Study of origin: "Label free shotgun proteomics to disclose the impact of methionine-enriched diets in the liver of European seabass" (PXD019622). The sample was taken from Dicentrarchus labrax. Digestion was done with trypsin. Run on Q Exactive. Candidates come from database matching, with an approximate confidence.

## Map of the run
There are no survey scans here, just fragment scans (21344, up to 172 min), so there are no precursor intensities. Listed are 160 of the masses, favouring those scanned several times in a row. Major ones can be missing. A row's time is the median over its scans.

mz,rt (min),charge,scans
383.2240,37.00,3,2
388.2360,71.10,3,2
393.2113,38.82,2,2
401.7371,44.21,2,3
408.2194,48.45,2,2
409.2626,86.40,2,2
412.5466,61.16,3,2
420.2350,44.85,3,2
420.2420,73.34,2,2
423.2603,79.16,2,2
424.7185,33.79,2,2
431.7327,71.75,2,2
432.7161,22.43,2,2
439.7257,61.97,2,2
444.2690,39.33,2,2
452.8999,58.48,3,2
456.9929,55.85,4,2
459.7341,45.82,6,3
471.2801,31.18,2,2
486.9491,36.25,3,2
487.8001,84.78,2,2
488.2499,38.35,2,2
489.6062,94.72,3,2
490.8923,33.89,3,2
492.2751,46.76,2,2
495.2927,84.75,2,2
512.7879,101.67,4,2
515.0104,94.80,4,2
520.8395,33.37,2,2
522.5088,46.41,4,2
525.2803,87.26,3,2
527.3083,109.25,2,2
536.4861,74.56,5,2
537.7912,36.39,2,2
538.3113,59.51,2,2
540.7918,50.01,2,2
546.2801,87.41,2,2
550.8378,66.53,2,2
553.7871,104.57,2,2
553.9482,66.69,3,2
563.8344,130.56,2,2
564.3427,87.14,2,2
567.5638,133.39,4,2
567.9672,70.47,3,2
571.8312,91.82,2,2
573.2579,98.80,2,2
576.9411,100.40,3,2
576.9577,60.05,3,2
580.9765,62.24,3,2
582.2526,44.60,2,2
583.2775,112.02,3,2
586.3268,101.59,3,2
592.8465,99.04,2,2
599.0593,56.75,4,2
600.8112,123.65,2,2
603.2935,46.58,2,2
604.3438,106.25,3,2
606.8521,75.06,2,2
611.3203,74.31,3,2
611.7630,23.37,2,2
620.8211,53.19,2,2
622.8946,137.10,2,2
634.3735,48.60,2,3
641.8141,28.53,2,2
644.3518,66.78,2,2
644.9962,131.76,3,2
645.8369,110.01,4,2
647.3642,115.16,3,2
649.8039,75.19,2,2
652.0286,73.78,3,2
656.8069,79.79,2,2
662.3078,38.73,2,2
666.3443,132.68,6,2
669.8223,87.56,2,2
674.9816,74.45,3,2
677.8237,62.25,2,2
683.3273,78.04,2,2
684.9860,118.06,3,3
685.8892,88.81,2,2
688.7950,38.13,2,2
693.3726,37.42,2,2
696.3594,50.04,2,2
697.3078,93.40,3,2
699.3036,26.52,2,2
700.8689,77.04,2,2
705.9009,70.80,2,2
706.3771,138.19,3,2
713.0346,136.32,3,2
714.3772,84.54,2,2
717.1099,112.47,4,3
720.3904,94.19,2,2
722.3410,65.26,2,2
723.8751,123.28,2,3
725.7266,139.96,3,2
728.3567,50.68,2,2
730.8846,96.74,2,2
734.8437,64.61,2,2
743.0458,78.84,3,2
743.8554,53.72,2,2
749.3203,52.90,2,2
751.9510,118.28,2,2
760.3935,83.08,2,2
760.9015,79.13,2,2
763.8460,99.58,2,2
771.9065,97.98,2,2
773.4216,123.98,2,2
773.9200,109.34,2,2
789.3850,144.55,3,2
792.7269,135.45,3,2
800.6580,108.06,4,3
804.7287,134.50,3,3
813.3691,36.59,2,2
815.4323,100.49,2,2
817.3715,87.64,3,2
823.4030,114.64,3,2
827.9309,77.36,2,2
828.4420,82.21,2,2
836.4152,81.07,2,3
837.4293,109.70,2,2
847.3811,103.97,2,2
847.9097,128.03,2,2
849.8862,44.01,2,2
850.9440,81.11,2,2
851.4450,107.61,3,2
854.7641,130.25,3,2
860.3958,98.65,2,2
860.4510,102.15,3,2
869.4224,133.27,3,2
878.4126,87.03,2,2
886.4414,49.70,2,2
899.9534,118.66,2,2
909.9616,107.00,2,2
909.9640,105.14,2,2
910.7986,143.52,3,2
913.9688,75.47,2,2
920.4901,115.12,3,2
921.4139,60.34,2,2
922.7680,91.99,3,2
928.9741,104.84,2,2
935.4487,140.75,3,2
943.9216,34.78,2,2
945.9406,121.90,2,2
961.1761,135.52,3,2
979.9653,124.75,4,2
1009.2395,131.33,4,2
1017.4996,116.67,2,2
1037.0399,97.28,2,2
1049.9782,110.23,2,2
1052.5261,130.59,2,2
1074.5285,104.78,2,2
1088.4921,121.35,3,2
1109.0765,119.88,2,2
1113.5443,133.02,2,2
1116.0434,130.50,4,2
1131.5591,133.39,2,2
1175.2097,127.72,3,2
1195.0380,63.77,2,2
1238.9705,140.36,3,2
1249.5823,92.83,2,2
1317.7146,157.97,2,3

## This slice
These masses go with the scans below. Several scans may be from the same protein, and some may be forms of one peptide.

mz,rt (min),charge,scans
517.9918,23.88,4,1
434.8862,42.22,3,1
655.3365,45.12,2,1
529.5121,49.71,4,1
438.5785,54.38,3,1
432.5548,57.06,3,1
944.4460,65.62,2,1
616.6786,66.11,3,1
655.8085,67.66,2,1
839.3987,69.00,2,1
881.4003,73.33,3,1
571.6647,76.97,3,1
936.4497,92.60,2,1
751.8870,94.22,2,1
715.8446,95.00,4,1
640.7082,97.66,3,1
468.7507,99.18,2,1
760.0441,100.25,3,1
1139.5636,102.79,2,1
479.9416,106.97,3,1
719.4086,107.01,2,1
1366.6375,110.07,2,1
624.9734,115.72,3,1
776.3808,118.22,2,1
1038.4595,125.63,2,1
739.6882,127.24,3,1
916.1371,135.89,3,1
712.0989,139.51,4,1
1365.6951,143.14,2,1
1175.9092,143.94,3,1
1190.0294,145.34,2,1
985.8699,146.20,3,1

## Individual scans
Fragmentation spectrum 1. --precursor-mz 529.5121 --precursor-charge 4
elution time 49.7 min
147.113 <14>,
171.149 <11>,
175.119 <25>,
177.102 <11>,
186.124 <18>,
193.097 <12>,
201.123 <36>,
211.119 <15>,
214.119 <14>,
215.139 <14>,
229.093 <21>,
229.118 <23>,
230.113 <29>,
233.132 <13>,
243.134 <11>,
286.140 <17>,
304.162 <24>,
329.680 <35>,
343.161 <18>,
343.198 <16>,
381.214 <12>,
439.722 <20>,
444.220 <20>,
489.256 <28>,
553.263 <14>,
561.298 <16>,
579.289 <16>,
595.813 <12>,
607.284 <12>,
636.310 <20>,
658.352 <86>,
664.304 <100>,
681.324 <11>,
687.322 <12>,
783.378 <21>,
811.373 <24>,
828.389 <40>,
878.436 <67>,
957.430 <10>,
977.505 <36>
Candidates, best first:
1. ARESYGFNNVVGYPKEER, probability 99%
Protein: Dimethylglycine dehydrogenase, mitochondrial (dmgdh, A0A8C4DC00)
Labelled peaks: b6 (664.304); y5 (658.352); y7 (878.436); y8 (977.505); y5^2 (329.680); y8^2 (489.256); y1 (175.119); y2 (304.162); b7 (811.373); NN internal (229.093); a7 (783.378); y7^2 (439.722); a6 (636.310); b4 (444.220); NV-CO internal (186.124); a5 (579.289); y4 (561.298); b2-NH3 (211.119); NV internal (214.119); y10^2 (595.813); b5 (607.284)

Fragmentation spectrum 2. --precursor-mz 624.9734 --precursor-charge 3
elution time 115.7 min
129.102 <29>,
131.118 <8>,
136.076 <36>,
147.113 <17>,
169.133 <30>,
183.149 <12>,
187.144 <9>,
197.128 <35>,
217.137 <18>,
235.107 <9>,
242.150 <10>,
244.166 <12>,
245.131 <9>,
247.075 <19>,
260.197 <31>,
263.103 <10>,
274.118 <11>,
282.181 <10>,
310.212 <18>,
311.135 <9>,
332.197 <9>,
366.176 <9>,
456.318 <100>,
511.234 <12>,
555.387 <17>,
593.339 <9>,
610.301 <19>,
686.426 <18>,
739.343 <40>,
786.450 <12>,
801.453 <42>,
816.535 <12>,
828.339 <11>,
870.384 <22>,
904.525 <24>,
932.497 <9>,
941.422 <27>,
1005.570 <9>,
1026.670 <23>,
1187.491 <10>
Candidates, best first:
1. IMEHVEMAMDMVPVLK, probability 99%
Protein: Dimethylglycine dehydrogenase, mitochondrial (dmgdh, A0A8C4DC00)
Labelled peaks: y4 (456.318); y7 (801.453); b6 (739.343); VP internal (197.128); y2 (260.197); VP-CO internal (169.133); y1-H2O (129.102); b8 (941.422); b7 (870.384); MD internal (247.075); b5 (610.301); PVL internal (310.212); y6 (686.426); a2 (217.137); y5 (555.387); y1 (147.113); b4 (511.234); b10 (1187.491); y8 (932.497); b2 (245.131); EHV internal (366.176)

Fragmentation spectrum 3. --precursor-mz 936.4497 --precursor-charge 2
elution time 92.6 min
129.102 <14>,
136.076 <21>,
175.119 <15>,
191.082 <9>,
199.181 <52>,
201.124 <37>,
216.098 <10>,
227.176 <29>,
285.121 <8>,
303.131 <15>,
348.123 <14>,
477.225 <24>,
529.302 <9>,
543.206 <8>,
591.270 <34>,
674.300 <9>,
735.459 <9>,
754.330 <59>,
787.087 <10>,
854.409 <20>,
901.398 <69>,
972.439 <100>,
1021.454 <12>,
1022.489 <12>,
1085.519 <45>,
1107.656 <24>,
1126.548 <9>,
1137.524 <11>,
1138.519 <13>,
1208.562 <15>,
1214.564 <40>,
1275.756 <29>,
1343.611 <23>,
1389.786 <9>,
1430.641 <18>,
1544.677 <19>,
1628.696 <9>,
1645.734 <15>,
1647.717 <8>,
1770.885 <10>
Candidates, best first:
1. LITNSEEIAFYNGNMR, probability 99%
Protein: ATP-binding cassette sub-family D member 3 (abcd3a, A0A8C4HLA8)
Labelled peaks: y8 (972.439); y7 (901.398); y6 (754.330); a2 (199.181); y9 (1085.519); y10 (1214.564); y5 (591.270); b2 (227.176); y4 (477.225); y11 (1343.611); imm. Y (136.076); y13 (1544.677); y12 (1430.641); y14 (1645.734); y1 (175.119); TNS internal (303.131); TN internal (216.098); b5 (529.302); y14-NH3 (1628.696); TNS-H2O internal (285.121)

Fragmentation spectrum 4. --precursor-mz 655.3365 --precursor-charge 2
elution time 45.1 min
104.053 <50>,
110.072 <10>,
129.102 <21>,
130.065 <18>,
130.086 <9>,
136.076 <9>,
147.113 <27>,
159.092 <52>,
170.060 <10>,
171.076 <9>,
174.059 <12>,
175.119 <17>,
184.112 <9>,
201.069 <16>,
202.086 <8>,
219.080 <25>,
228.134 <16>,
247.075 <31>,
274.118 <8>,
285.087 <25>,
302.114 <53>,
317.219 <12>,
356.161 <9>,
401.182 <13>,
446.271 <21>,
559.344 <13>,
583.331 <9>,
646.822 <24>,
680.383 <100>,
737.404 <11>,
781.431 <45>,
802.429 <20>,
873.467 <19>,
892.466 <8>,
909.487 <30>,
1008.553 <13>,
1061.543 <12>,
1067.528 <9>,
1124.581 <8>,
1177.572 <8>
Candidates, best first:
1. WDVQTPHGTIR, probability 99%
Protein: Dimethylglycine dehydrogenase, mitochondrial (dmgdh, A0A8C4DC00)
Labelled peaks: y6 (680.383); b2 (302.114); imm. W (159.092); y7 (781.431); y8 (909.487); prec-NH3^2 (646.822); y4 (446.271); y1 (175.119); VQ internal (228.134); b3 (401.182); y9 (1008.553); imm. H (110.072); y5 (583.331); y8-NH3 (892.466); a2 (274.118)
Probable co-eluting peptide: MDSTANEIEAVK, 2+, precursor 654.31. Ions: y1 (147.113); b2 (247.075); y3 (317.219); y5 (559.344); y7 (802.429); y8 (873.467); y10 (1061.543)

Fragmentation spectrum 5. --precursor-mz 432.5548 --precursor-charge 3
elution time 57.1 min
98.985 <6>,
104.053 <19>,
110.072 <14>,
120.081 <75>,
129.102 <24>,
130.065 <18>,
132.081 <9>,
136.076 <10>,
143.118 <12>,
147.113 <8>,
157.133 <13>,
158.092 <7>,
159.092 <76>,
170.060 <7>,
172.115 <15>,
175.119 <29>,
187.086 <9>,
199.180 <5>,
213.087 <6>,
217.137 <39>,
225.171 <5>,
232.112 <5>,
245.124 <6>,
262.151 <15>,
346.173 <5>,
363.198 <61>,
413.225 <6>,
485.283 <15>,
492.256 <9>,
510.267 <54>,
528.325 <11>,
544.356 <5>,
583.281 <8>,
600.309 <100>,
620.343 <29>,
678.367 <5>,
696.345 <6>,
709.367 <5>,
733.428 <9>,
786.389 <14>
Candidates, best first:
1. RLASGDWFTSR, probability 99%
Protein: Protein phosphatase 2, regulatory subunit A, beta b (A0A8P4GND2)
Labelled peaks: b6 (600.309); imm. W (159.092); imm. F (120.081); y3 (363.198); y4 (510.267); y1 (175.119); b5 (485.283); y2 (262.151); b7 (786.389); y4-H2O (492.256); b6-NH3 (583.281); y1-NH3 (158.092); y5 (696.345); y2-NH3 (245.124); y3-NH3 (346.173)

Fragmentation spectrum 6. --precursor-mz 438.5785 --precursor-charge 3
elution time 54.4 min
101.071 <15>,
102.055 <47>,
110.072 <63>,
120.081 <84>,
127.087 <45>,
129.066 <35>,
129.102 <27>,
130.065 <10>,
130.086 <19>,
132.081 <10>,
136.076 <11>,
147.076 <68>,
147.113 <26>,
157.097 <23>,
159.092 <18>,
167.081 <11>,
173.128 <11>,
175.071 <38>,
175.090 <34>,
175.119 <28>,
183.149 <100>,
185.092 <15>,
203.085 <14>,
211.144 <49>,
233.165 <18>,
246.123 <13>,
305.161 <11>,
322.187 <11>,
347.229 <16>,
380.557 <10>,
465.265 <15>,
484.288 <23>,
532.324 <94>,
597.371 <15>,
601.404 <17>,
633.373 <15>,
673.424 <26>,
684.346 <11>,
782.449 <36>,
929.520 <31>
Candidates, best first:
1. SSPLFGQLHTVK, probability 99%
Protein: MOSC domain-containing protein (marc1, A0A8C4NRI8)
Labelled peaks: imm. F (120.081); a2 (147.076); imm. H (110.072); b2 (175.071); y7 (782.449); y8 (929.520); y1-H2O (129.102); y1 (147.113); y4 (484.288); y1-NH3 (130.086); y3 (347.229); imm. Q (101.071); y8^2 (465.265); y5 (597.371); y10^3 (380.557)

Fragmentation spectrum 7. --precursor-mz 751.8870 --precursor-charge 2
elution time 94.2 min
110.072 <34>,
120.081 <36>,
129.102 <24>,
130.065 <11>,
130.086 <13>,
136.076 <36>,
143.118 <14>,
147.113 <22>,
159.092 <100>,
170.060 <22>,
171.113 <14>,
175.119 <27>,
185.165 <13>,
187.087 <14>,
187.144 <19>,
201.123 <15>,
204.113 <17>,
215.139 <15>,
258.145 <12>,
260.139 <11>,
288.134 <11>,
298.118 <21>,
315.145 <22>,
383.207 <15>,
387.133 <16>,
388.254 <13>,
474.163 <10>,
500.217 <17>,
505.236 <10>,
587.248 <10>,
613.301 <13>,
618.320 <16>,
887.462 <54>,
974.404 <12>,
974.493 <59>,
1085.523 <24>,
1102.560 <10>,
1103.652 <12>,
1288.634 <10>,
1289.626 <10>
Candidates, best first:
1. ITWQSPC(+57.02)EILQK, probability 99%
Protein: Malonyl-CoA decarboxylase, mitochondrial (mlycd, A0A8P4G8T6)
Labelled peaks: imm. W (159.092); y8 (974.493); y7 (887.462); y9-NH3 (1085.523); y1-H2O (129.102); WQ internal (315.145); y1 (147.113); a2 (187.144); PC(+57.02)EI internal (500.217); PC(+57.02)E internal (387.133); b2 (215.139); b3-H2O (383.207); y3 (388.254); PC(+57.02)EIL internal (613.301); y1-NH3 (130.086); y2-NH3 (258.145); TW internal (288.134); TW-CO internal (260.139); y10+i (1289.626); y9 (1102.560); y10 (1288.634); SPC(+57.02)E internal (474.163)

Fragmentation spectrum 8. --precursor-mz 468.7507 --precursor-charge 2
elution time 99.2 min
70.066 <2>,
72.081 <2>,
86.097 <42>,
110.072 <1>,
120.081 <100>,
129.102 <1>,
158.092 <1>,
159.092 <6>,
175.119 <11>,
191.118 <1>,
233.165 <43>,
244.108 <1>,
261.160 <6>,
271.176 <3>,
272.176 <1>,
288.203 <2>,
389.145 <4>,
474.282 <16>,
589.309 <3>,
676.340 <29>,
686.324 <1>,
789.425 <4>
Candidates, best first:
1. FLSDWIR, probability 99%
Protein: Dimethylglycine dehydrogenase, mitochondrial (dmgdh, A0A8C4DC00)
Labelled peaks: imm. F (120.081); a2 (233.165); imm. L/I (86.097); y5 (676.340); y3 (474.282); y1 (175.119); b2 (261.160); imm. W (159.092); y6 (789.425); SDW internal (389.145); y4 (589.309); y2-NH3 (271.176); y2 (288.203); y1-NH3 (158.092)

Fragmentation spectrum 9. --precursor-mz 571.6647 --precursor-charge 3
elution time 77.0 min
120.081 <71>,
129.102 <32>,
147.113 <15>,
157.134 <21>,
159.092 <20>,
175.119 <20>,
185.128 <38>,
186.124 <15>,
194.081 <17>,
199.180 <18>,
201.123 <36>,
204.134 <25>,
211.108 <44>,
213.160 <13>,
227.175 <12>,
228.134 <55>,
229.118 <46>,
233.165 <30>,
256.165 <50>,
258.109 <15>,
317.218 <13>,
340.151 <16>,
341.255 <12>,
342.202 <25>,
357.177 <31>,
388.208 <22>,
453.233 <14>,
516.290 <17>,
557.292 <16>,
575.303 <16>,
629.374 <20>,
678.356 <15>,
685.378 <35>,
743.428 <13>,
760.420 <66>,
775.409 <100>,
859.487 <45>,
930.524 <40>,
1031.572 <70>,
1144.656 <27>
Candidates, best first:
1. VQEVLLTAVGKEELGK, probability 99%
Protein: Hypoxia up-regulated protein 1 (hyou1, A0A8C4DSY5)
Labelled peaks: y10 (1031.572); y7 (760.420); b2 (228.134); EV internal (229.118); y8 (859.487); b2-NH3 (211.108); y9 (930.524); EV-CO internal (201.123); y1-H2O (129.102); b3 (357.177); y11 (1144.656); y2 (204.134); EVL internal (342.202); y12^2 (629.374); LL-CO internal (199.180); y10^2 (516.290); b3-NH3 (340.151); y5-H2O (557.292); y5 (575.303); y2-H2O (186.124); y1 (147.113); QE internal (258.109); VL internal (213.160); y14^2 (743.428); y3 (317.218); LL internal (227.175)

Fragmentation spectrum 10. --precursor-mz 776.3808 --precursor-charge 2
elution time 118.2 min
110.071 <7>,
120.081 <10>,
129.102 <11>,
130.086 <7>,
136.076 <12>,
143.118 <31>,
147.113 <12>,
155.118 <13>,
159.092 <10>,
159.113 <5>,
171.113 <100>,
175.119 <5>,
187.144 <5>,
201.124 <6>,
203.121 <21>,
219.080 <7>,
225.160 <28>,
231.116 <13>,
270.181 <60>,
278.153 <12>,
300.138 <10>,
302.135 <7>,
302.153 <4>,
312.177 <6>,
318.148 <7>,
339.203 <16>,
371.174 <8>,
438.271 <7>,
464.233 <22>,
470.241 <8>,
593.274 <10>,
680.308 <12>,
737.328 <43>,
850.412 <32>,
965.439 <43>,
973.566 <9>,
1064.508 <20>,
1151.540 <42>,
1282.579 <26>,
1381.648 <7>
Candidates, best first:
1. VAVMSVDLGSEWMK, probability 99%
Protein: Hypoxia up-regulated protein 1 (hyou1, A0A8C4DSY5)
Labelled peaks: b2 (171.113); b3 (270.181); y6 (737.328); y8 (965.439); y10 (1151.540); y7 (850.412); a2 (143.118); y11 (1282.579); y3 (464.233); VM-CO internal (203.121); y9 (1064.508); VM internal (231.116); y2 (278.153); y1 (147.113); y5 (680.308); y1-H2O (129.102); VMS-H2O internal (300.138); y4 (593.274); imm. W (159.092); b5-H2O (470.241); MS internal (219.080); SVD internal (302.135); VMS internal (318.148); y12 (1381.648); y1-NH3 (130.086); AVM internal (302.153)

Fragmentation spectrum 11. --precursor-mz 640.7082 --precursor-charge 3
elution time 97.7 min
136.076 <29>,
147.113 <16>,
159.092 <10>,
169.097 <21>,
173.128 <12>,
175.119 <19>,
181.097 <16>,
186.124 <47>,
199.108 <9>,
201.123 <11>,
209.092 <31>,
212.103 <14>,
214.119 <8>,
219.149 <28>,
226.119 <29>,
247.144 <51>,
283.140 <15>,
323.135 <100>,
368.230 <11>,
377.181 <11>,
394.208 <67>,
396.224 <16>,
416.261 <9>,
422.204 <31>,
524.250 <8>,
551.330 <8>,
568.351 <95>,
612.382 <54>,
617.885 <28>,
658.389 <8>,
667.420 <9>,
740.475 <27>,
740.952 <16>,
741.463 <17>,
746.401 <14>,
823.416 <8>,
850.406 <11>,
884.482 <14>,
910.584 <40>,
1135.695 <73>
Candidates, best first:
1. EPNVFVVPQGIKPVLQR, probability 99%
Protein: Dysferlin, limb girdle muscular dystrophy 2B (autosomal recessive) (dysf, A0A8C4H4J8)
Labelled peaks: b3-H2O (323.135); y10^2 (568.351); y10 (1135.695); y5 (612.382); VF internal (247.144); NV-CO internal (186.124); y8 (910.584); b2-H2O (209.092); b4-H2O (422.204); PQ internal (226.119); y11^2 (617.885); VF-CO internal (219.149); y6 (740.475); y1 (175.119); y13^2 (740.952); PQGI internal (396.224); PQG internal (283.140); PN internal (212.103); y3 (416.261); a2 (199.108); y12^2 (667.420); NV internal (214.119)

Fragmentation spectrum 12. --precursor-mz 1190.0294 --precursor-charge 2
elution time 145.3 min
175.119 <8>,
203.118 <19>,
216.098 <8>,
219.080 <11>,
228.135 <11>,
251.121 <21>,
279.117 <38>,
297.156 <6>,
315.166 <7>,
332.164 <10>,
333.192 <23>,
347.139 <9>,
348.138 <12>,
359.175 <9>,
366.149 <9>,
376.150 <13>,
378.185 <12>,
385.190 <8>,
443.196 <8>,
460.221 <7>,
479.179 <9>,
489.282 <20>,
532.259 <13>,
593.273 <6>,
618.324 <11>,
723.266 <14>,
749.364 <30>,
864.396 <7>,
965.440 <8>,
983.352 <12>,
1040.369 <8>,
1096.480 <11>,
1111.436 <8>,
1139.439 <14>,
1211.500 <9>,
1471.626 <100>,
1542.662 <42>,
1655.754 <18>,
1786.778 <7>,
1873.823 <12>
Candidates, best first:
1. FMVQSMLAPYDMTDMEGVWK, probability 99%
Protein: MSP domain-containing protein (A0A8C4H6X6)
Labelled peaks: y12 (1471.626); y13 (1542.662); b2 (279.117); y6 (749.364); y2 (333.192); a2 (251.121); y4 (489.282); y14 (1655.754); PYDMTD internal (723.266); PYD internal (376.150); y16 (1873.823); b3 (378.185); y5 (618.324); VQ internal (228.135); SM internal (219.080); y9 (1096.480); SML internal (332.164); MVQ internal (359.175); QSM internal (347.139); y10 (1211.500); QS internal (216.098); y8 (965.440); VQS internal (315.166); y7 (864.396); y15 (1786.778); QSML internal (460.221); b5 (593.273); VQS-H2O internal (297.156)

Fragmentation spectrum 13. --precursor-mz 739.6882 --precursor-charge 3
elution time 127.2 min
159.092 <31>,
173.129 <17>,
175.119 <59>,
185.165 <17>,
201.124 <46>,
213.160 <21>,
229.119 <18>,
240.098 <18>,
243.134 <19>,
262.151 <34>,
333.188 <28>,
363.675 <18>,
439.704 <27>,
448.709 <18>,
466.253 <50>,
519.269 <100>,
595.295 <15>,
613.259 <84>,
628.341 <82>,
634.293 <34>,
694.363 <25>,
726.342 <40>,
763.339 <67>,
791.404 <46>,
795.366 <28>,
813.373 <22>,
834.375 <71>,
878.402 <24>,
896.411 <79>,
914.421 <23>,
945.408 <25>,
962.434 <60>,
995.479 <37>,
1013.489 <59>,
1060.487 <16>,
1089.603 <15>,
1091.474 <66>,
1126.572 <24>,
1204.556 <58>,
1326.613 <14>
Candidates, best first:
1. HGTSTELSTVLEQAEDWASR, probability 99%
Protein: Dysferlin, limb girdle muscular dystrophy 2B (autosomal recessive) (dysf, A0A8C4H4J8)
Labelled peaks: y4 (519.269); b6 (613.259); b9-H2O (896.411); y7 (834.375); y6 (763.339); y9 (1091.474); y8 (962.434); b10 (1013.489); y1 (175.119); y10 (1204.556); LS internal (201.124); b7 (726.342); b10-H2O (995.479); y2 (262.151); y5 (634.293); imm. W (159.092); y3 (333.188); b8-H2O (795.366); y8-NH3 (945.408); b11 (1126.572); b9 (914.421); b8 (813.373); VL internal (213.160); EL internal (243.134); b9-H2O^2 (448.709); b7^2 (363.675); VL-CO internal (185.165); LS-CO internal (173.129)

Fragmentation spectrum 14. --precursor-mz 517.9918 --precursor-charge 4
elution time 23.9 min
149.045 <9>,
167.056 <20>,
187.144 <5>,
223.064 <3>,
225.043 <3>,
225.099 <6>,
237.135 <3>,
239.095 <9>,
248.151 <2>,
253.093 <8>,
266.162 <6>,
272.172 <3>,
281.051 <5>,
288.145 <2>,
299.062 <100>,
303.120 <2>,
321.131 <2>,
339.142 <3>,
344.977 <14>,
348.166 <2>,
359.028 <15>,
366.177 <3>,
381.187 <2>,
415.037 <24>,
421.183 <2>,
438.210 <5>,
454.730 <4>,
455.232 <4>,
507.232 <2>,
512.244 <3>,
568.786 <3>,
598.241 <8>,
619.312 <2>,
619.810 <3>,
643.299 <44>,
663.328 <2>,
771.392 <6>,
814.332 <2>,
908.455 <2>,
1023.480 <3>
Candidates, best first:
1. NSHVC(+57.02)FSTLDHKPC(+57.02)NPR, probability 99%
Protein: Protein phosphatase 1B (ppm1ba, A0A8P4KRQ5)
Labelled peaks: y5 (643.299); b5 (598.241); y6 (771.392); b4 (438.210); y7^2+i (455.232); y7^2 (454.730); y2 (272.172); b3 (339.142); y8^2 (512.244); y10^2+i (619.810); y9^2 (568.786); LDH internal (366.177); y8 (1023.480); y10^2 (619.312); b3-H2O (321.131); b4-NH3 (421.183); DHK internal (381.187); y7 (908.455); b7-H2O (814.332)

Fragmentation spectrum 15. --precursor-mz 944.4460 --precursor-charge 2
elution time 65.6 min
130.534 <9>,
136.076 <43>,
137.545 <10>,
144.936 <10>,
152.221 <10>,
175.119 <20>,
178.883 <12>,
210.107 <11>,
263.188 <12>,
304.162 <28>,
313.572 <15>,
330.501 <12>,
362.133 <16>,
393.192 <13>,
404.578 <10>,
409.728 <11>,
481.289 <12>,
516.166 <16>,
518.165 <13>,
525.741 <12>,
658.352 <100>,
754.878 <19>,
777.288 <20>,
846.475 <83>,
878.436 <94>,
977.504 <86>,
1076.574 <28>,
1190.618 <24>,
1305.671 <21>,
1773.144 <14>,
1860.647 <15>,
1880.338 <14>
Compared with scan 1, this peptide measures about 227.14 Da lighter. Shared peaks include that scan's y1, y2, y5, y7 and y8.
Candidates, best first:
1. ESYGFNNVVGYPKEER, probability 99%
Protein: Dimethylglycine dehydrogenase, mitochondrial (dmgdh, A0A8C4DC00)
Labelled peaks: y5 (658.352); y7 (878.436); y8 (977.504); imm. Y (136.076); y9 (1076.574); y2 (304.162); y10 (1190.618); y1 (175.119); y13^2 (754.878); b3-H2O (362.133)

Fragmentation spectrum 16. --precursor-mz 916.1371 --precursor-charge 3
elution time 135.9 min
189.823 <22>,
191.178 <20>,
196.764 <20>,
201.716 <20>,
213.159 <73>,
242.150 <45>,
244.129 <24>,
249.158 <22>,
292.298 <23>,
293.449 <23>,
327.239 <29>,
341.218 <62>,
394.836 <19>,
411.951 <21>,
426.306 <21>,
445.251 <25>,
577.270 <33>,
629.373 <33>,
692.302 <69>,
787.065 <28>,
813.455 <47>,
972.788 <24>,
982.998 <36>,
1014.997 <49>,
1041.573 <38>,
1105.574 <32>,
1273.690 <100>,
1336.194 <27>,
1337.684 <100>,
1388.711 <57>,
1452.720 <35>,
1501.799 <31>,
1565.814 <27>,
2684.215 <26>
Candidates, best first:
1. VLAGLYTPGDGHIDPYSLTM(+15.99)ALAAGAR, probability 90%
Protein: Dimethylglycine dehydrogenase, mitochondrial (dmgdh, A0A8C4DC00)
Labelled peaks: y13 (1337.684); y13-CH4SO (1273.690); b2 (213.159); b4 (341.218); y14-CH4SO (1388.711); y20^2 (1014.997); y9-CH4SO (813.455); LAG internal (242.150); y20-CH4SO^2 (982.998); y14 (1452.720); PGDGHI internal (577.270); y7 (629.373); y15-CH4SO (1501.799); y15 (1565.814); y5 (445.251)

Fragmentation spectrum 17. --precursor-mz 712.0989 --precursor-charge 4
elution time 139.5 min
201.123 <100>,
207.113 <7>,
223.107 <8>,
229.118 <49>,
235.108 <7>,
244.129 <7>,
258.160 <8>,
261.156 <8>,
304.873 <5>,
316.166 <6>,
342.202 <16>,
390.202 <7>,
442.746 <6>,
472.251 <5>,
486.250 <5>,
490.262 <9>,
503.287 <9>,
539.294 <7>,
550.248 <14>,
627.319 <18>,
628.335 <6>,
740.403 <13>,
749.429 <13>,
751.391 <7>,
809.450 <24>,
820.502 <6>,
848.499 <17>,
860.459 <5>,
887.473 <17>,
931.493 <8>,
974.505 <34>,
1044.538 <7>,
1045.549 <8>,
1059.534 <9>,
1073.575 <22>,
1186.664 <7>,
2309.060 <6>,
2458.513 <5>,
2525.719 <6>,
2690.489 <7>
Candidates, best first:
1. DLLAMDKDSFSDSYAIVSFLHQSQK, probability 90%
Protein: Dysferlin, limb girdle muscular dystrophy 2B (autosomal recessive) (dysf, A0A8C4H4J8)
Labelled peaks: a2 (201.123); b2 (229.118); y8 (974.505); y9 (1073.575); y5 (627.319); y7 (887.473); b3 (342.202); y6 (740.403); y4 (490.262); y10 (1186.664); SF internal (235.108); SF-CO internal (207.113); DK internal (244.129); LAM internal (316.166); y4-H2O (472.251)

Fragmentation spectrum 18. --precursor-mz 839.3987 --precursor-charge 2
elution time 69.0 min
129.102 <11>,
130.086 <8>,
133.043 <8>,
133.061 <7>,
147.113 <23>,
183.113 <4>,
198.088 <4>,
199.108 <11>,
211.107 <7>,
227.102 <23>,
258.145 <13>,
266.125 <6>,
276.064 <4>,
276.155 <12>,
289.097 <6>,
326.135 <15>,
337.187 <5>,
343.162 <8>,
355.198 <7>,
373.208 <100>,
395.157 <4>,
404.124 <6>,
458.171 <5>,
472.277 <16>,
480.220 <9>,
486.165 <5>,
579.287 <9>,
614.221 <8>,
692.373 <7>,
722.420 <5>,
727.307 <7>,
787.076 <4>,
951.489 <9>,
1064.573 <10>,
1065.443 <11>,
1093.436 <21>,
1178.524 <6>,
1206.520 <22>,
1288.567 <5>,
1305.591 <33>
Candidates, best first:
1. (-17.03)-QVDC(+57.02)QLNDHIVPEK, probability 99%
Protein: Cystatin kininogen-type domain-containing protein (kng1, A0A8P4KQN8)
Labelled peaks: y3 (373.208); b11 (1305.591); PE internal (227.102); y1 (147.113); b10 (1206.520); b9 (1093.436); y4 (472.277); b3 (326.135); y2-H2O (258.145); y2 (276.155); a9 (1065.443); y1-H2O (129.102); PE-CO internal (199.108); y9 (1064.573); LNDH internal (480.220); y8 (951.489); LND internal (343.162); imm. C(cam) (133.043); y1-NH3 (130.086); b5 (614.221); b6 (727.307); y3-H2O (355.198); b2 (211.107); C(+57.02)Q internal (289.097); DC(+57.02)Q internal (404.124); a10 (1178.524); a4 (458.171); y6 (722.420); b4 (486.165); b11-NH3 (1288.567); a2 (183.113); DC(+57.02) internal (276.064)

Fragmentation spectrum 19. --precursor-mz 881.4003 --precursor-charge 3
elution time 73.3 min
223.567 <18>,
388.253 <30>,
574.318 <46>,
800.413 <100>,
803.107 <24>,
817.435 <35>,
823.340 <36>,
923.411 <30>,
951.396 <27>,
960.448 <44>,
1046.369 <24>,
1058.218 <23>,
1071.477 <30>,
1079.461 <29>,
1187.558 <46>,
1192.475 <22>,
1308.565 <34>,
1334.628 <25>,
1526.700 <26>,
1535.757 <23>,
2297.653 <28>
Candidates, best first:
1. ARDYDAMGAQTQFVQC(+57.02)PEGELQK, probability 90%
Protein: RuvB-like helicase (ruvbl2, A0A8C4E2H6)
Labelled peaks: y7 (800.413); y5 (574.318); y10 (1187.558); y8 (960.448); b7 (823.340); b12 (1308.565); y9-NH3 (1071.477); y3 (388.253); b10 (1079.461); b9 (951.396); y11 (1334.628)

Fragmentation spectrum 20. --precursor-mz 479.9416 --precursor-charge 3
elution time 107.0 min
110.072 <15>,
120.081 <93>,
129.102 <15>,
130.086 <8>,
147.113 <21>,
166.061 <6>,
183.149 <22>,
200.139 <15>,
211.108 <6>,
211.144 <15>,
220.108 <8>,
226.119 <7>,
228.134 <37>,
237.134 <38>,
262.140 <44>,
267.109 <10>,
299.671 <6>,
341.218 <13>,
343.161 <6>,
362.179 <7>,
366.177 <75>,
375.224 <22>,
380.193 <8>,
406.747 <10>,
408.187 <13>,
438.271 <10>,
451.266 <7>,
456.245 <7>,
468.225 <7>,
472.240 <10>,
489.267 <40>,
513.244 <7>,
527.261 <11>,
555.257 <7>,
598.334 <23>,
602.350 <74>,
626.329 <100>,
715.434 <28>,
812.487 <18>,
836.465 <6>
Candidates, best first:
1. VHELFPLLNIDK, probability 99%
Protein: Dimethylglycine dehydrogenase, mitochondrial (dmgdh, A0A8C4DC00)
Labelled peaks: b5 (626.329); imm. F (120.081); b3 (366.177); y5 (602.350); y2 (262.140); y4 (489.267); b2 (237.134); LN internal (228.134); y6 (715.434); a5 (598.334); PL-CO internal (183.149); y3 (375.224); y1 (147.113); y7 (812.487); imm. H (110.072); y1-H2O (129.102); PL internal (211.144); LN-CO internal (200.139); LLN internal (341.218); HELF internal (527.261); y7^2 (406.747); y4-NH3 (472.240); PLLN internal (438.271); HE internal (267.109); y1-NH3 (130.086); HEL internal (380.193); HEL-H2O internal (362.179); LNID internal (456.245); NID internal (343.161); b7 (836.465)

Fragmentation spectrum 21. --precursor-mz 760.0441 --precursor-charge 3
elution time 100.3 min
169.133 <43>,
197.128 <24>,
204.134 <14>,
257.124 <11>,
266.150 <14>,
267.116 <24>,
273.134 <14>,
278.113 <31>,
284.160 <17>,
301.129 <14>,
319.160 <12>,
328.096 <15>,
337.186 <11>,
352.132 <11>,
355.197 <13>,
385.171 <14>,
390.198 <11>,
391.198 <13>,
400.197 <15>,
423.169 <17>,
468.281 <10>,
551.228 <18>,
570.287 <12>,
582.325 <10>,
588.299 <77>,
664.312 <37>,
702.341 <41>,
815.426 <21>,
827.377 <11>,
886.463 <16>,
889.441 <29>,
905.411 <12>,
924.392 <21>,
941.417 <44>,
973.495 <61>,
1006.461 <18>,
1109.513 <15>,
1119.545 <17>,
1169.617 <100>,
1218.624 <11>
Candidates, best first:
1. MYGAQIYNPAPVSALNPTADGK, probability 99%
Protein: Dimethylglycine dehydrogenase, mitochondrial (dmgdh, A0A8C4DC00)
Labelled peaks: y12 (1169.617); y6 (588.299); y10 (973.495); b8 (941.417); PV-CO internal (169.133); y7 (702.341); b6 (664.312); YN internal (278.113); a2 (267.116); PV internal (197.128); b8-NH3 (924.392); y8 (815.426); b5 (551.228); PVS internal (284.160); b4 (423.169); y9 (886.463); b10 (1109.513); PTAD internal (385.171); y2 (204.134); PAP internal (266.150); IYN internal (391.198); APVS internal (355.197); y3 (319.160); y6-H2O (570.287); y4 (390.198); b3 (352.132); b7 (827.377); GAQ internal (257.124); PVSALN internal (582.325); PVSAL internal (468.281)
Probable co-eluting peptide: NWVITGADDMQIR, 2+, precursor 759.87. Ions: b2 (301.129); b3 (400.197); y8 (905.411); y9 (1006.461); y10 (1119.545)

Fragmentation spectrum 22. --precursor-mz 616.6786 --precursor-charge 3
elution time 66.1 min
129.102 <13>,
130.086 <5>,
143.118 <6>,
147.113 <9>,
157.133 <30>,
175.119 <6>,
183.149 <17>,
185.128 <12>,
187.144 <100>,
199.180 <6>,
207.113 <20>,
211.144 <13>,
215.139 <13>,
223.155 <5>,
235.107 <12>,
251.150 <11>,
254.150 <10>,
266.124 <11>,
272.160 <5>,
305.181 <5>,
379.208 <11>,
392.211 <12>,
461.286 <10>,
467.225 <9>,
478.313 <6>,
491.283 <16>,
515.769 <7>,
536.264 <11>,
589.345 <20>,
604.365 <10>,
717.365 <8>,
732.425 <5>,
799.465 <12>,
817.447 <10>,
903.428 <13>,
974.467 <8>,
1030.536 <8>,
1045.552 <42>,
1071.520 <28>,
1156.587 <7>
Candidates, best first:
1. TLPILHQPSEQIVSSAK, probability 99%
Protein: Perilipin (plin2, A0A8C4I1R3)
Labelled peaks: a2 (187.144); y10 (1045.552); PILHQ internal (589.345); LP-CO internal (183.149); y5 (491.283); b2 (215.139); y1-H2O (129.102); LP internal (211.144); y4 (392.211); HQ internal (266.124); LH internal (251.150); LHQ internal (379.208); y6 (604.365); PILH internal (461.286); y15^2 (817.447); y1 (147.113); y11-NH3 (1156.587); LH-CO internal (223.155); y7 (732.425); y3 (305.181); y1-NH3 (130.086)
Probable co-eluting peptide: AISFVGSNPAGEHIYER, 3+, precursor 616.31. Ions: y1 (175.119); b2 (185.128); b3 (272.160); y3 (467.225); y5 (717.365); y7 (903.428); y8 (974.467); y9 (1071.520)

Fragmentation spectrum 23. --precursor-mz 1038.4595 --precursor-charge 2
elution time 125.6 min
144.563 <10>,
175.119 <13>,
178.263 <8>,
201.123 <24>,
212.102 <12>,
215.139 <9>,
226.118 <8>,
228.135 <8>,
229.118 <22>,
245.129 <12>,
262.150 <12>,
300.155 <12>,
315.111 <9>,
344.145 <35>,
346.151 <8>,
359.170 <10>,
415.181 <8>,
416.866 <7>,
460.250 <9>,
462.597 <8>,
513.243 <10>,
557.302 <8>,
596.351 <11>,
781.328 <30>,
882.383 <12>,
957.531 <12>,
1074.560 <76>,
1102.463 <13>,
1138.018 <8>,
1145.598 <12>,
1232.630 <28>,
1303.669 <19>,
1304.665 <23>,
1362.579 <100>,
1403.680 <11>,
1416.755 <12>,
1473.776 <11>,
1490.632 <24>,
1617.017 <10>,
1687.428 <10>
Candidates, best first:
1. DLDLEGAPYGYTPFC(+57.02)DSR, probability 99%
Protein: UDP-glucose ceramide glucosyltransferase-like 1 (uggt2, A0A8C4IHV4)
Labelled peaks: y11 (1362.579); b3 (344.145); y6 (781.328); y13 (1490.632); a2 (201.123); b2 (229.118); y9 (1102.463); y1 (175.119); LEG internal (300.155); y7 (882.383); y2 (262.150); y3-H2O (359.170); DLEG internal (415.181); GAP internal (226.118)
Probable co-eluting peptide: FPNPFGLASAPPTTSTAMIR, 2+, precursor 1038.53. Ions: b2 (245.129); y10 (1074.560); y11 (1145.598); y12 (1232.630); y13 (1303.669); y14 (1416.755); y15 (1473.776)

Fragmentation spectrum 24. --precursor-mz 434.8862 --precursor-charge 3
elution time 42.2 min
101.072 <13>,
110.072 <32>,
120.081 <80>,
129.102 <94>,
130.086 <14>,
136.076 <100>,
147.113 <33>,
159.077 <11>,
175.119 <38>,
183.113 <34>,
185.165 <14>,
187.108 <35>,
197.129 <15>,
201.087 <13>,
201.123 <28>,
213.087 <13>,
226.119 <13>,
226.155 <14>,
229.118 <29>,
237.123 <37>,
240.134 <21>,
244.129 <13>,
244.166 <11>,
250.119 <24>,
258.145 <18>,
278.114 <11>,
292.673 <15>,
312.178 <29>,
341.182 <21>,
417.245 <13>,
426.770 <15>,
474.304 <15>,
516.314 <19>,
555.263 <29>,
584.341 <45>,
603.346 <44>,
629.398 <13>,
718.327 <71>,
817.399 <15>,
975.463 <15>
Candidates, best first:
1. LDVGTVYNEHR, probability 99%
Protein: Dysferlin, limb girdle muscular dystrophy 2B (autosomal recessive) (dysf, A0A8C4H4J8)
Labelled peaks: imm. Y (136.076); y5 (718.327); y1 (175.119); imm. H (110.072); y4 (555.263); y2 (312.178); b2 (229.118); a2 (201.123); VGT-H2O internal (240.134); VGT internal (258.145); y8 (975.463); y6 (817.399)

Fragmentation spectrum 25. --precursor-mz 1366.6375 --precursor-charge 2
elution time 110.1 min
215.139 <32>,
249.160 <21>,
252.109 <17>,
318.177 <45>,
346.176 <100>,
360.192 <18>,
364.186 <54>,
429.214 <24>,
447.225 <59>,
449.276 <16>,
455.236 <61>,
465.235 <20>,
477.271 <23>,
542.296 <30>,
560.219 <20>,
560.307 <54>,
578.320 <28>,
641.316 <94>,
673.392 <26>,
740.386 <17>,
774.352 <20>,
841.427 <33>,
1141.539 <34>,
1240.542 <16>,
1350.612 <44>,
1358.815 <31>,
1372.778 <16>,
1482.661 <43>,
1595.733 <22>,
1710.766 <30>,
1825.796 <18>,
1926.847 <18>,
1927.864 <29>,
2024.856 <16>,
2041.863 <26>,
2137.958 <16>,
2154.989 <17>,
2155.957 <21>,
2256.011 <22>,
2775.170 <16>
Candidates, best first:
1. LSYITLDTDDIDPEGNETVWHNGK, probability 99%
Protein: Dimethylglycine dehydrogenase, mitochondrial (dmgdh, A0A8C4DC00)
Labelled peaks: b3-H2O (346.176); y5 (641.316); y4 (455.236); b5-H2O (560.307); b3 (364.186); y3 (318.177); y12-NH3 (1350.612); y13 (1482.661); y10 (1141.539); y7 (841.427); IT internal (215.139); y15 (1710.766); y17+i (1927.864); b5 (578.320); b6-H2O (673.392); y18 (2041.863); b4 (477.271); y20 (2256.011); y14 (1595.733); SYIT internal (465.235); y16 (1825.796); y17 (1926.847); y6 (740.386); HN internal (252.109); a4 (449.276); y18-NH3 (2024.856)

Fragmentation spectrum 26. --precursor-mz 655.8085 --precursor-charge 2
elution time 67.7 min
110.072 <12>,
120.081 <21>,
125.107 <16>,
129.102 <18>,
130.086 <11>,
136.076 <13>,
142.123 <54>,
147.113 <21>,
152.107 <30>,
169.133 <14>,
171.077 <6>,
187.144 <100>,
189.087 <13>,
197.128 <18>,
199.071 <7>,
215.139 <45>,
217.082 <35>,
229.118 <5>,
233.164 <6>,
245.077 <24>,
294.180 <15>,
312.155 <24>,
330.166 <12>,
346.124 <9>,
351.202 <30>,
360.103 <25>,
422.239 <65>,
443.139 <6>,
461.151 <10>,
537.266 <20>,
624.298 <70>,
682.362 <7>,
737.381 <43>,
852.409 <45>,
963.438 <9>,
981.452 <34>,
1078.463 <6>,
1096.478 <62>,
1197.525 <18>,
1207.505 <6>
Candidates, best first:
1. LTDEDLSDAGFK, probability 99%
Protein: Dimethylglycine dehydrogenase, mitochondrial (dmgdh, A0A8C4DC00)
Labelled peaks: a2 (187.144); y6 (624.298); y4 (422.239); y10 (1096.478); y8 (852.409); b2 (215.139); y7 (737.381); TD internal (217.082); y9 (981.452); y3 (351.202); DED internal (360.103); DE internal (245.077); b3-H2O (312.155); y1 (147.113); imm. F (120.081); y5 (537.266); y1-H2O (129.102); b2-H2O (197.128); y11 (1197.525); y2 (294.180); TD-CO internal (189.087); b3 (330.166); y1-NH3 (130.086); TDED internal (461.151); TDE internal (346.124); y9-H2O (963.438); TD-H2O internal (199.071); y10-H2O (1078.463); DL internal (229.118)

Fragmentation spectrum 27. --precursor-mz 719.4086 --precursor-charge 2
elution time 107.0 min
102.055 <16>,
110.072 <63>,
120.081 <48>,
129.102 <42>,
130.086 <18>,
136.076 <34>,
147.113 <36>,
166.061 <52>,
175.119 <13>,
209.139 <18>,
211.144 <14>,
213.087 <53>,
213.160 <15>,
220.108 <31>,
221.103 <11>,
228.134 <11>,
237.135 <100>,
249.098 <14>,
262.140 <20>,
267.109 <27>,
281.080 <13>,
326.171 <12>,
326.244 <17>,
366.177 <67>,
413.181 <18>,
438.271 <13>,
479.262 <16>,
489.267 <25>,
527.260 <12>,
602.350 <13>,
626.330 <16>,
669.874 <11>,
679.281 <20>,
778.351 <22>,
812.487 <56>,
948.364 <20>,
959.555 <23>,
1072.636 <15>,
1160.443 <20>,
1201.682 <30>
The same neutral mass as scan 20, in a different charge state and at about the same time. The peaks in common include that scan's b2, b3, b5, y1, y2, y4, y5 and y7.
Candidates, best first:
1. VHELFPLLNIDK, probability 99%
Protein: Dimethylglycine dehydrogenase, mitochondrial (dmgdh, A0A8C4DC00)
Labelled peaks: b2 (237.135); b3 (366.177); imm. H (110.072); y7 (812.487); imm. F (120.081); y1-H2O (129.102); y1 (147.113); y10 (1201.682); HE internal (267.109); y4 (489.267); y8 (959.555); y2 (262.140); y1-NH3 (130.086); a2 (209.139); b5 (626.330); b4 (479.262); imm. E (102.055); y9 (1072.636); HE-H2O internal (249.098); PL internal (211.144); y5 (602.350); PLLN internal (438.271); HELF internal (527.260); y11^2 (669.874); LN internal (228.134)

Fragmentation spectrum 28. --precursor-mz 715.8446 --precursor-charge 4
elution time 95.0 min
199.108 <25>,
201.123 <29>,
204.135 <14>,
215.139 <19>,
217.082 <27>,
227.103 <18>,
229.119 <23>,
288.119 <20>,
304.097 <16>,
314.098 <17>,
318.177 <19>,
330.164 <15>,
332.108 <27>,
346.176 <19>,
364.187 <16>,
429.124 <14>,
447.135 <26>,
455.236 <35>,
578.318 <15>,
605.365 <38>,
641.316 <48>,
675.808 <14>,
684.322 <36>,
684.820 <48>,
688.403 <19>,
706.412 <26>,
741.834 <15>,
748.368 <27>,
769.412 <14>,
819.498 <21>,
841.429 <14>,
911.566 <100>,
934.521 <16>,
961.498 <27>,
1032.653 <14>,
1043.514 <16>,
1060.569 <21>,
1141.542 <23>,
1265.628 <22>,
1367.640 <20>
Against scan 25, this peptide measures about 128.09 Da heavier. The peaks in common include scan 25's y3, y4, y5, y7 and y10. Moved by the same mass: scan 25's b4 to 605.365 (b5 here), b5 to 706.412 (b6 here).
Candidates, best first:
1. KLSYITLDTDDIDPEGNETVWHNGK, probability 99%
Protein: Dimethylglycine dehydrogenase, mitochondrial (dmgdh, A0A8C4DC00)
Labelled peaks: y5 (641.316); y12^2+i (684.820); b5 (605.365); y12^2 (684.322); y4 (455.236); DTD internal (332.108); DTDD internal (447.135); b6 (706.412); y10 (1141.542); b11 (1265.628); b7 (819.498); y12 (1367.640); b6-H2O (688.403); y3 (318.177); LSY-H2O internal (346.176); DTD-H2O internal (314.098); b8 (934.521); LSY internal (364.187); TLD internal (330.164); y13^2 (741.834); y7 (841.429); y2 (204.135); y12-NH3^2 (675.808)

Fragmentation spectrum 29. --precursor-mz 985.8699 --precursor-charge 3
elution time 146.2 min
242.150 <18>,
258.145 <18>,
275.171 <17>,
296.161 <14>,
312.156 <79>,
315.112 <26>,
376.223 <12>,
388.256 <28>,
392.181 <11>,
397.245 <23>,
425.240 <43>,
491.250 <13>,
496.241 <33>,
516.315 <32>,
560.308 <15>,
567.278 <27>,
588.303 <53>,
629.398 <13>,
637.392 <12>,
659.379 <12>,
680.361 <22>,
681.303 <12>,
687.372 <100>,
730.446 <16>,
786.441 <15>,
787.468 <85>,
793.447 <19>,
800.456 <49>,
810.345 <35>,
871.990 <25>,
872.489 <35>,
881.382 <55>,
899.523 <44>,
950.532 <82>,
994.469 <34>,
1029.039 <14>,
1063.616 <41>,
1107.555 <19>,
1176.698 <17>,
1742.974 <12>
Candidates, best first:
1. IVPVDIYVPGC(+57.02)PPTAEALLYGTLQLQK, probability 99%
Protein: NADH dehydrogenase [ubiquinone] iron-sulfur protein 7, mitochondrial (ndufs7, A0A8C4I6I7)
Labelled peaks: PVDIYV internal (687.372); y7 (787.468); y8 (950.532); PVD internal (312.156); PVDIY internal (588.303); b7 (800.456); b8 (899.523); PVDI internal (425.240); y9 (1063.616); y16^2+i (872.489); PPTAE internal (496.241); y4 (516.315); y3 (388.256); PPTAEA internal (567.278); PGC(+57.02) internal (315.112); y16^2 (871.990); y2-NH3 (258.145); LQ internal (242.150); y10 (1176.698); y2 (275.171); y6 (730.446); y19^2 (1029.039); PPT internal (296.161); VDIY internal (491.250); y5 (629.398); b6 (637.392); IYV internal (376.223); y16 (1742.974); DIY internal (392.181)

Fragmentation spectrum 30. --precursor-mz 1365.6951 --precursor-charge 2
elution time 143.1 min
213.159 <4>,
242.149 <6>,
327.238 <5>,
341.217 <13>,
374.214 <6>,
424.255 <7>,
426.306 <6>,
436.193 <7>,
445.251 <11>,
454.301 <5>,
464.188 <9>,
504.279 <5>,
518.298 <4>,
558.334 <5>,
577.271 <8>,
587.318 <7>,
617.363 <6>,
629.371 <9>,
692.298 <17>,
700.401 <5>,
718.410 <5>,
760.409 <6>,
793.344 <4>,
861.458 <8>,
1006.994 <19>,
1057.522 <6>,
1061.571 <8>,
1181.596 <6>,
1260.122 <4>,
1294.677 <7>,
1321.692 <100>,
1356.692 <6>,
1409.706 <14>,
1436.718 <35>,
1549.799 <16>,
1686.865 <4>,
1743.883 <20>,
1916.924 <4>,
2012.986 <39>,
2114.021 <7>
Compared with scan 16, this peptide measures about 16.01 Da lighter. Shared peaks include that scan's b2, b4, y5 and y7. Moved by the same mass, divided by the ion's charge: that scan's y13 to 1321.692, y14 to 1436.718, y15 to 1549.799, y20^2 to 1006.994.
Candidates, best first:
1. VLAGLYTPGDGHIDPYSLTMALAAGAR, probability 99%
Protein: Dimethylglycine dehydrogenase, mitochondrial (dmgdh, A0A8C4DC00)
Labelled peaks: y13 (1321.692); y20 (2012.986); y14 (1436.718); y17 (1743.883); y20^2 (1006.994); y15 (1549.799); b14 (1409.706); b4 (341.217); y5 (445.251); PGDGH internal (464.188); y7 (629.371); PGDGHI internal (577.271); y9 (861.458); y11 (1061.571); b13 (1294.677); y21 (2114.021); y21^2 (1057.522); y4 (374.214); a5 (426.306); b12 (1181.596); y8 (760.409); b6 (617.363); LAG internal (242.149); prec-H2O^2 (1356.692); b7-H2O (700.401); b7 (718.410); b5 (454.301); y6 (558.334); y16 (1686.865); b2 (213.159)

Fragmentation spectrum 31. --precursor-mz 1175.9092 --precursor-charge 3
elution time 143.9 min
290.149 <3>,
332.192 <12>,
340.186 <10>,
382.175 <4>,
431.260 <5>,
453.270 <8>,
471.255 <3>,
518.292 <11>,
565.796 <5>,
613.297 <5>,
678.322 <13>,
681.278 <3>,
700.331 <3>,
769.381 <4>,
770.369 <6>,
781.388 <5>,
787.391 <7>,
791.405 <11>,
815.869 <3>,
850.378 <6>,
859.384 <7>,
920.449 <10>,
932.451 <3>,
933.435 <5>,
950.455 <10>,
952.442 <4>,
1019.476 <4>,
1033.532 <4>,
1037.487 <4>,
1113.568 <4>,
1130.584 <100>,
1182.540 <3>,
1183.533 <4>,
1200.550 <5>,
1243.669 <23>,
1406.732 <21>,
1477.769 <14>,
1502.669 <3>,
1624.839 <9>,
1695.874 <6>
Candidates, best first:
1. VVGNTTSGAYSYSSQQSLAFAYLPLELC(+57.02)SVGQK, probability 99%
Protein: Dimethylglycine dehydrogenase, mitochondrial (dmgdh, A0A8C4DC00)
Labelled peaks: y10 (1130.584); y11 (1243.669); y12 (1406.732); y13 (1477.769); y6 (678.322); y3 (332.192); y7 (791.405); y5 (518.292); y8 (920.449); PLE internal (340.186); b10 (950.455); y14 (1624.839); LPLE internal (453.270); b9 (787.391); y15 (1695.874); b9-NH3 (770.369); y10^2 (565.796); b10-NH3 (933.435); b12 (1200.550); PLELC(+57.02) internal (613.297); y4 (431.260); b11-H2O (1019.476); y9 (1033.532); FAY internal (382.175); b9-H2O (769.381); b12-NH3 (1183.533); y10-NH3 (1113.568); b11 (1037.487); b12-H2O (1182.540); b10-H2O (932.451); b5 (471.255); AFA internal (290.149); b15 (1502.669); PLELC(+57.02)S internal (700.331)

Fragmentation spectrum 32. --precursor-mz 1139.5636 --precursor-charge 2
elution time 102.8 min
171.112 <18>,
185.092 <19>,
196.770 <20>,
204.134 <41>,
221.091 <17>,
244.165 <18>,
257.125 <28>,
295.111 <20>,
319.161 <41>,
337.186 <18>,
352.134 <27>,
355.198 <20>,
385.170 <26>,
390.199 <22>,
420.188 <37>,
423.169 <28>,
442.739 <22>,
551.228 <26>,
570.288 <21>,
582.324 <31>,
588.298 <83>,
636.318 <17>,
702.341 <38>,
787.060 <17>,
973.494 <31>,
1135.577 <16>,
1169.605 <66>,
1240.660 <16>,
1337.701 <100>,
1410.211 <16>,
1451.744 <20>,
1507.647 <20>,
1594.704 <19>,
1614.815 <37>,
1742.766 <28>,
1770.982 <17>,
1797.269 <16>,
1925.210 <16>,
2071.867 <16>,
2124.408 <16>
Same neutral mass as scan 21, at another charge, but 3 min later. The peaks in common include that scan's b5, y2, y3, y4, y6, y7, y10 and y12.
Candidates, best first:
1. MYGAQIYNPAPVSALNPTADGK, probability 99%
Protein: Dimethylglycine dehydrogenase, mitochondrial (dmgdh, A0A8C4DC00)
Labelled peaks: y14 (1337.701); y6 (588.298); y12 (1169.605); y2 (204.134); y3 (319.161); y7 (702.341); YGAQ internal (420.188); y16 (1614.815); PVSALN internal (582.324); y10 (973.494); GAQ internal (257.125); b4 (423.169); b3 (352.134); b5 (551.228); PTAD internal (385.170); y4 (390.199); y6-H2O (570.288); APVS internal (355.198); b2 (295.111); y15 (1451.744); YG internal (221.091); y13 (1240.660)

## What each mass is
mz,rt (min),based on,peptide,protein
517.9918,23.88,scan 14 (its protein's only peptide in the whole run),NSHVC(+57.02)FSTLDHKPC(+57.02)NPR,ppm1ba (rests on one peptide)
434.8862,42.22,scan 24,LDVGTVYNEHR,dysf
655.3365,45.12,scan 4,WDVQTPHGTIR,dmgdh
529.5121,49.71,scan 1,ARESYGFNNVVGYPKEER,dmgdh
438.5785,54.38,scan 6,SSPLFGQLHTVK,marc1
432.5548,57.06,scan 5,RLASGDWFTSR,"Protein phosphatase 2, regulatory subunit A, beta b (A0A8P4GND2)"
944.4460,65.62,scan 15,ESYGFNNVVGYPKEER,dmgdh
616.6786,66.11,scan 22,TLPILHQPSEQIVSSAK,plin2
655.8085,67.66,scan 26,LTDEDLSDAGFK,dmgdh
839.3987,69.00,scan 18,(-17.03)-QVDC(+57.02)QLNDHIVPEK,kng1
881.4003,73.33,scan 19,ARDYDAMGAQTQFVQC(+57.02)PEGELQK,ruvbl2
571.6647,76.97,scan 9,VQEVLLTAVGKEELGK,hyou1
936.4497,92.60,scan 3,LITNSEEIAFYNGNMR,abcd3a
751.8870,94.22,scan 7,ITWQSPC(+57.02)EILQK,mlycd
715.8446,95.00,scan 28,KLSYITLDTDDIDPEGNETVWHNGK,dmgdh
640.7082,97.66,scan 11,EPNVFVVPQGIKPVLQR,dysf
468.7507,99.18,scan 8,FLSDWIR,dmgdh
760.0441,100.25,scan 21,MYGAQIYNPAPVSALNPTADGK,dmgdh
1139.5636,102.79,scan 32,MYGAQIYNPAPVSALNPTADGK,dmgdh
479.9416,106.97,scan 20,VHELFPLLNIDK,dmgdh
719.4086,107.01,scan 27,VHELFPLLNIDK,dmgdh
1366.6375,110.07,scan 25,LSYITLDTDDIDPEGNETVWHNGK,dmgdh
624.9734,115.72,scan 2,IMEHVEMAMDMVPVLK,dmgdh
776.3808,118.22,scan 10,VAVMSVDLGSEWMK,hyou1
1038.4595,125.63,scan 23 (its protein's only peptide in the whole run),DLDLEGAPYGYTPFC(+57.02)DSR,uggt2 (rests on one peptide)
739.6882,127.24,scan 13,HGTSTELSTVLEQAEDWASR,dysf
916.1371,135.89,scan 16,VLAGLYTPGDGHIDPYSLTM(+15.99)ALAAGAR,dmgdh
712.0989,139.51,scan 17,DLLAMDKDSFSDSYAIVSFLHQSQK,dysf
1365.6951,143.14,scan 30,VLAGLYTPGDGHIDPYSLTMALAAGAR,dmgdh
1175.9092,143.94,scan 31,VVGNTTSGAYSYSSQQSLAFAYLPLELC(+57.02)SVGQK,dmgdh
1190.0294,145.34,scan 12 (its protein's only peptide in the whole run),FMVQSMLAPYDMTDMEGVWK,MSP domain-containing protein (A0A8C4H6X6) (rests on one peptide)
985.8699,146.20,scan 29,IVPVDIYVPGC(+57.02)PPTAEALLYGTLQLQK,ndufs7

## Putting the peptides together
- Scans 1, 2, 4, 8, 15, 16, 20, 21, 25, 26, 27, 28, 30, 31 and 32: 12 peptides of Dimethylglycine dehydrogenase, mitochondrial (dmgdh, A0A8C4DC00). These scans cover residues 174-245, 350-365, 415-421, 450-467, 649-660 and 776-833 of its 870 residues.
- Scans 9 and 10: 2 peptides of Hypoxia up-regulated protein 1 (hyou1, A0A8C4DSY5). These scans cover residues 26-39 and 383-398 of its 986 residues.
- Scans 11, 13, 17 and 24: 4 peptides of Dysferlin, limb girdle muscular dystrophy 2B (autosomal recessive) (dysf, A0A8C4H4J8). These scans cover residues 323-333, 777-796, 1175-1199 and 1343-1359 of its 2138 residues.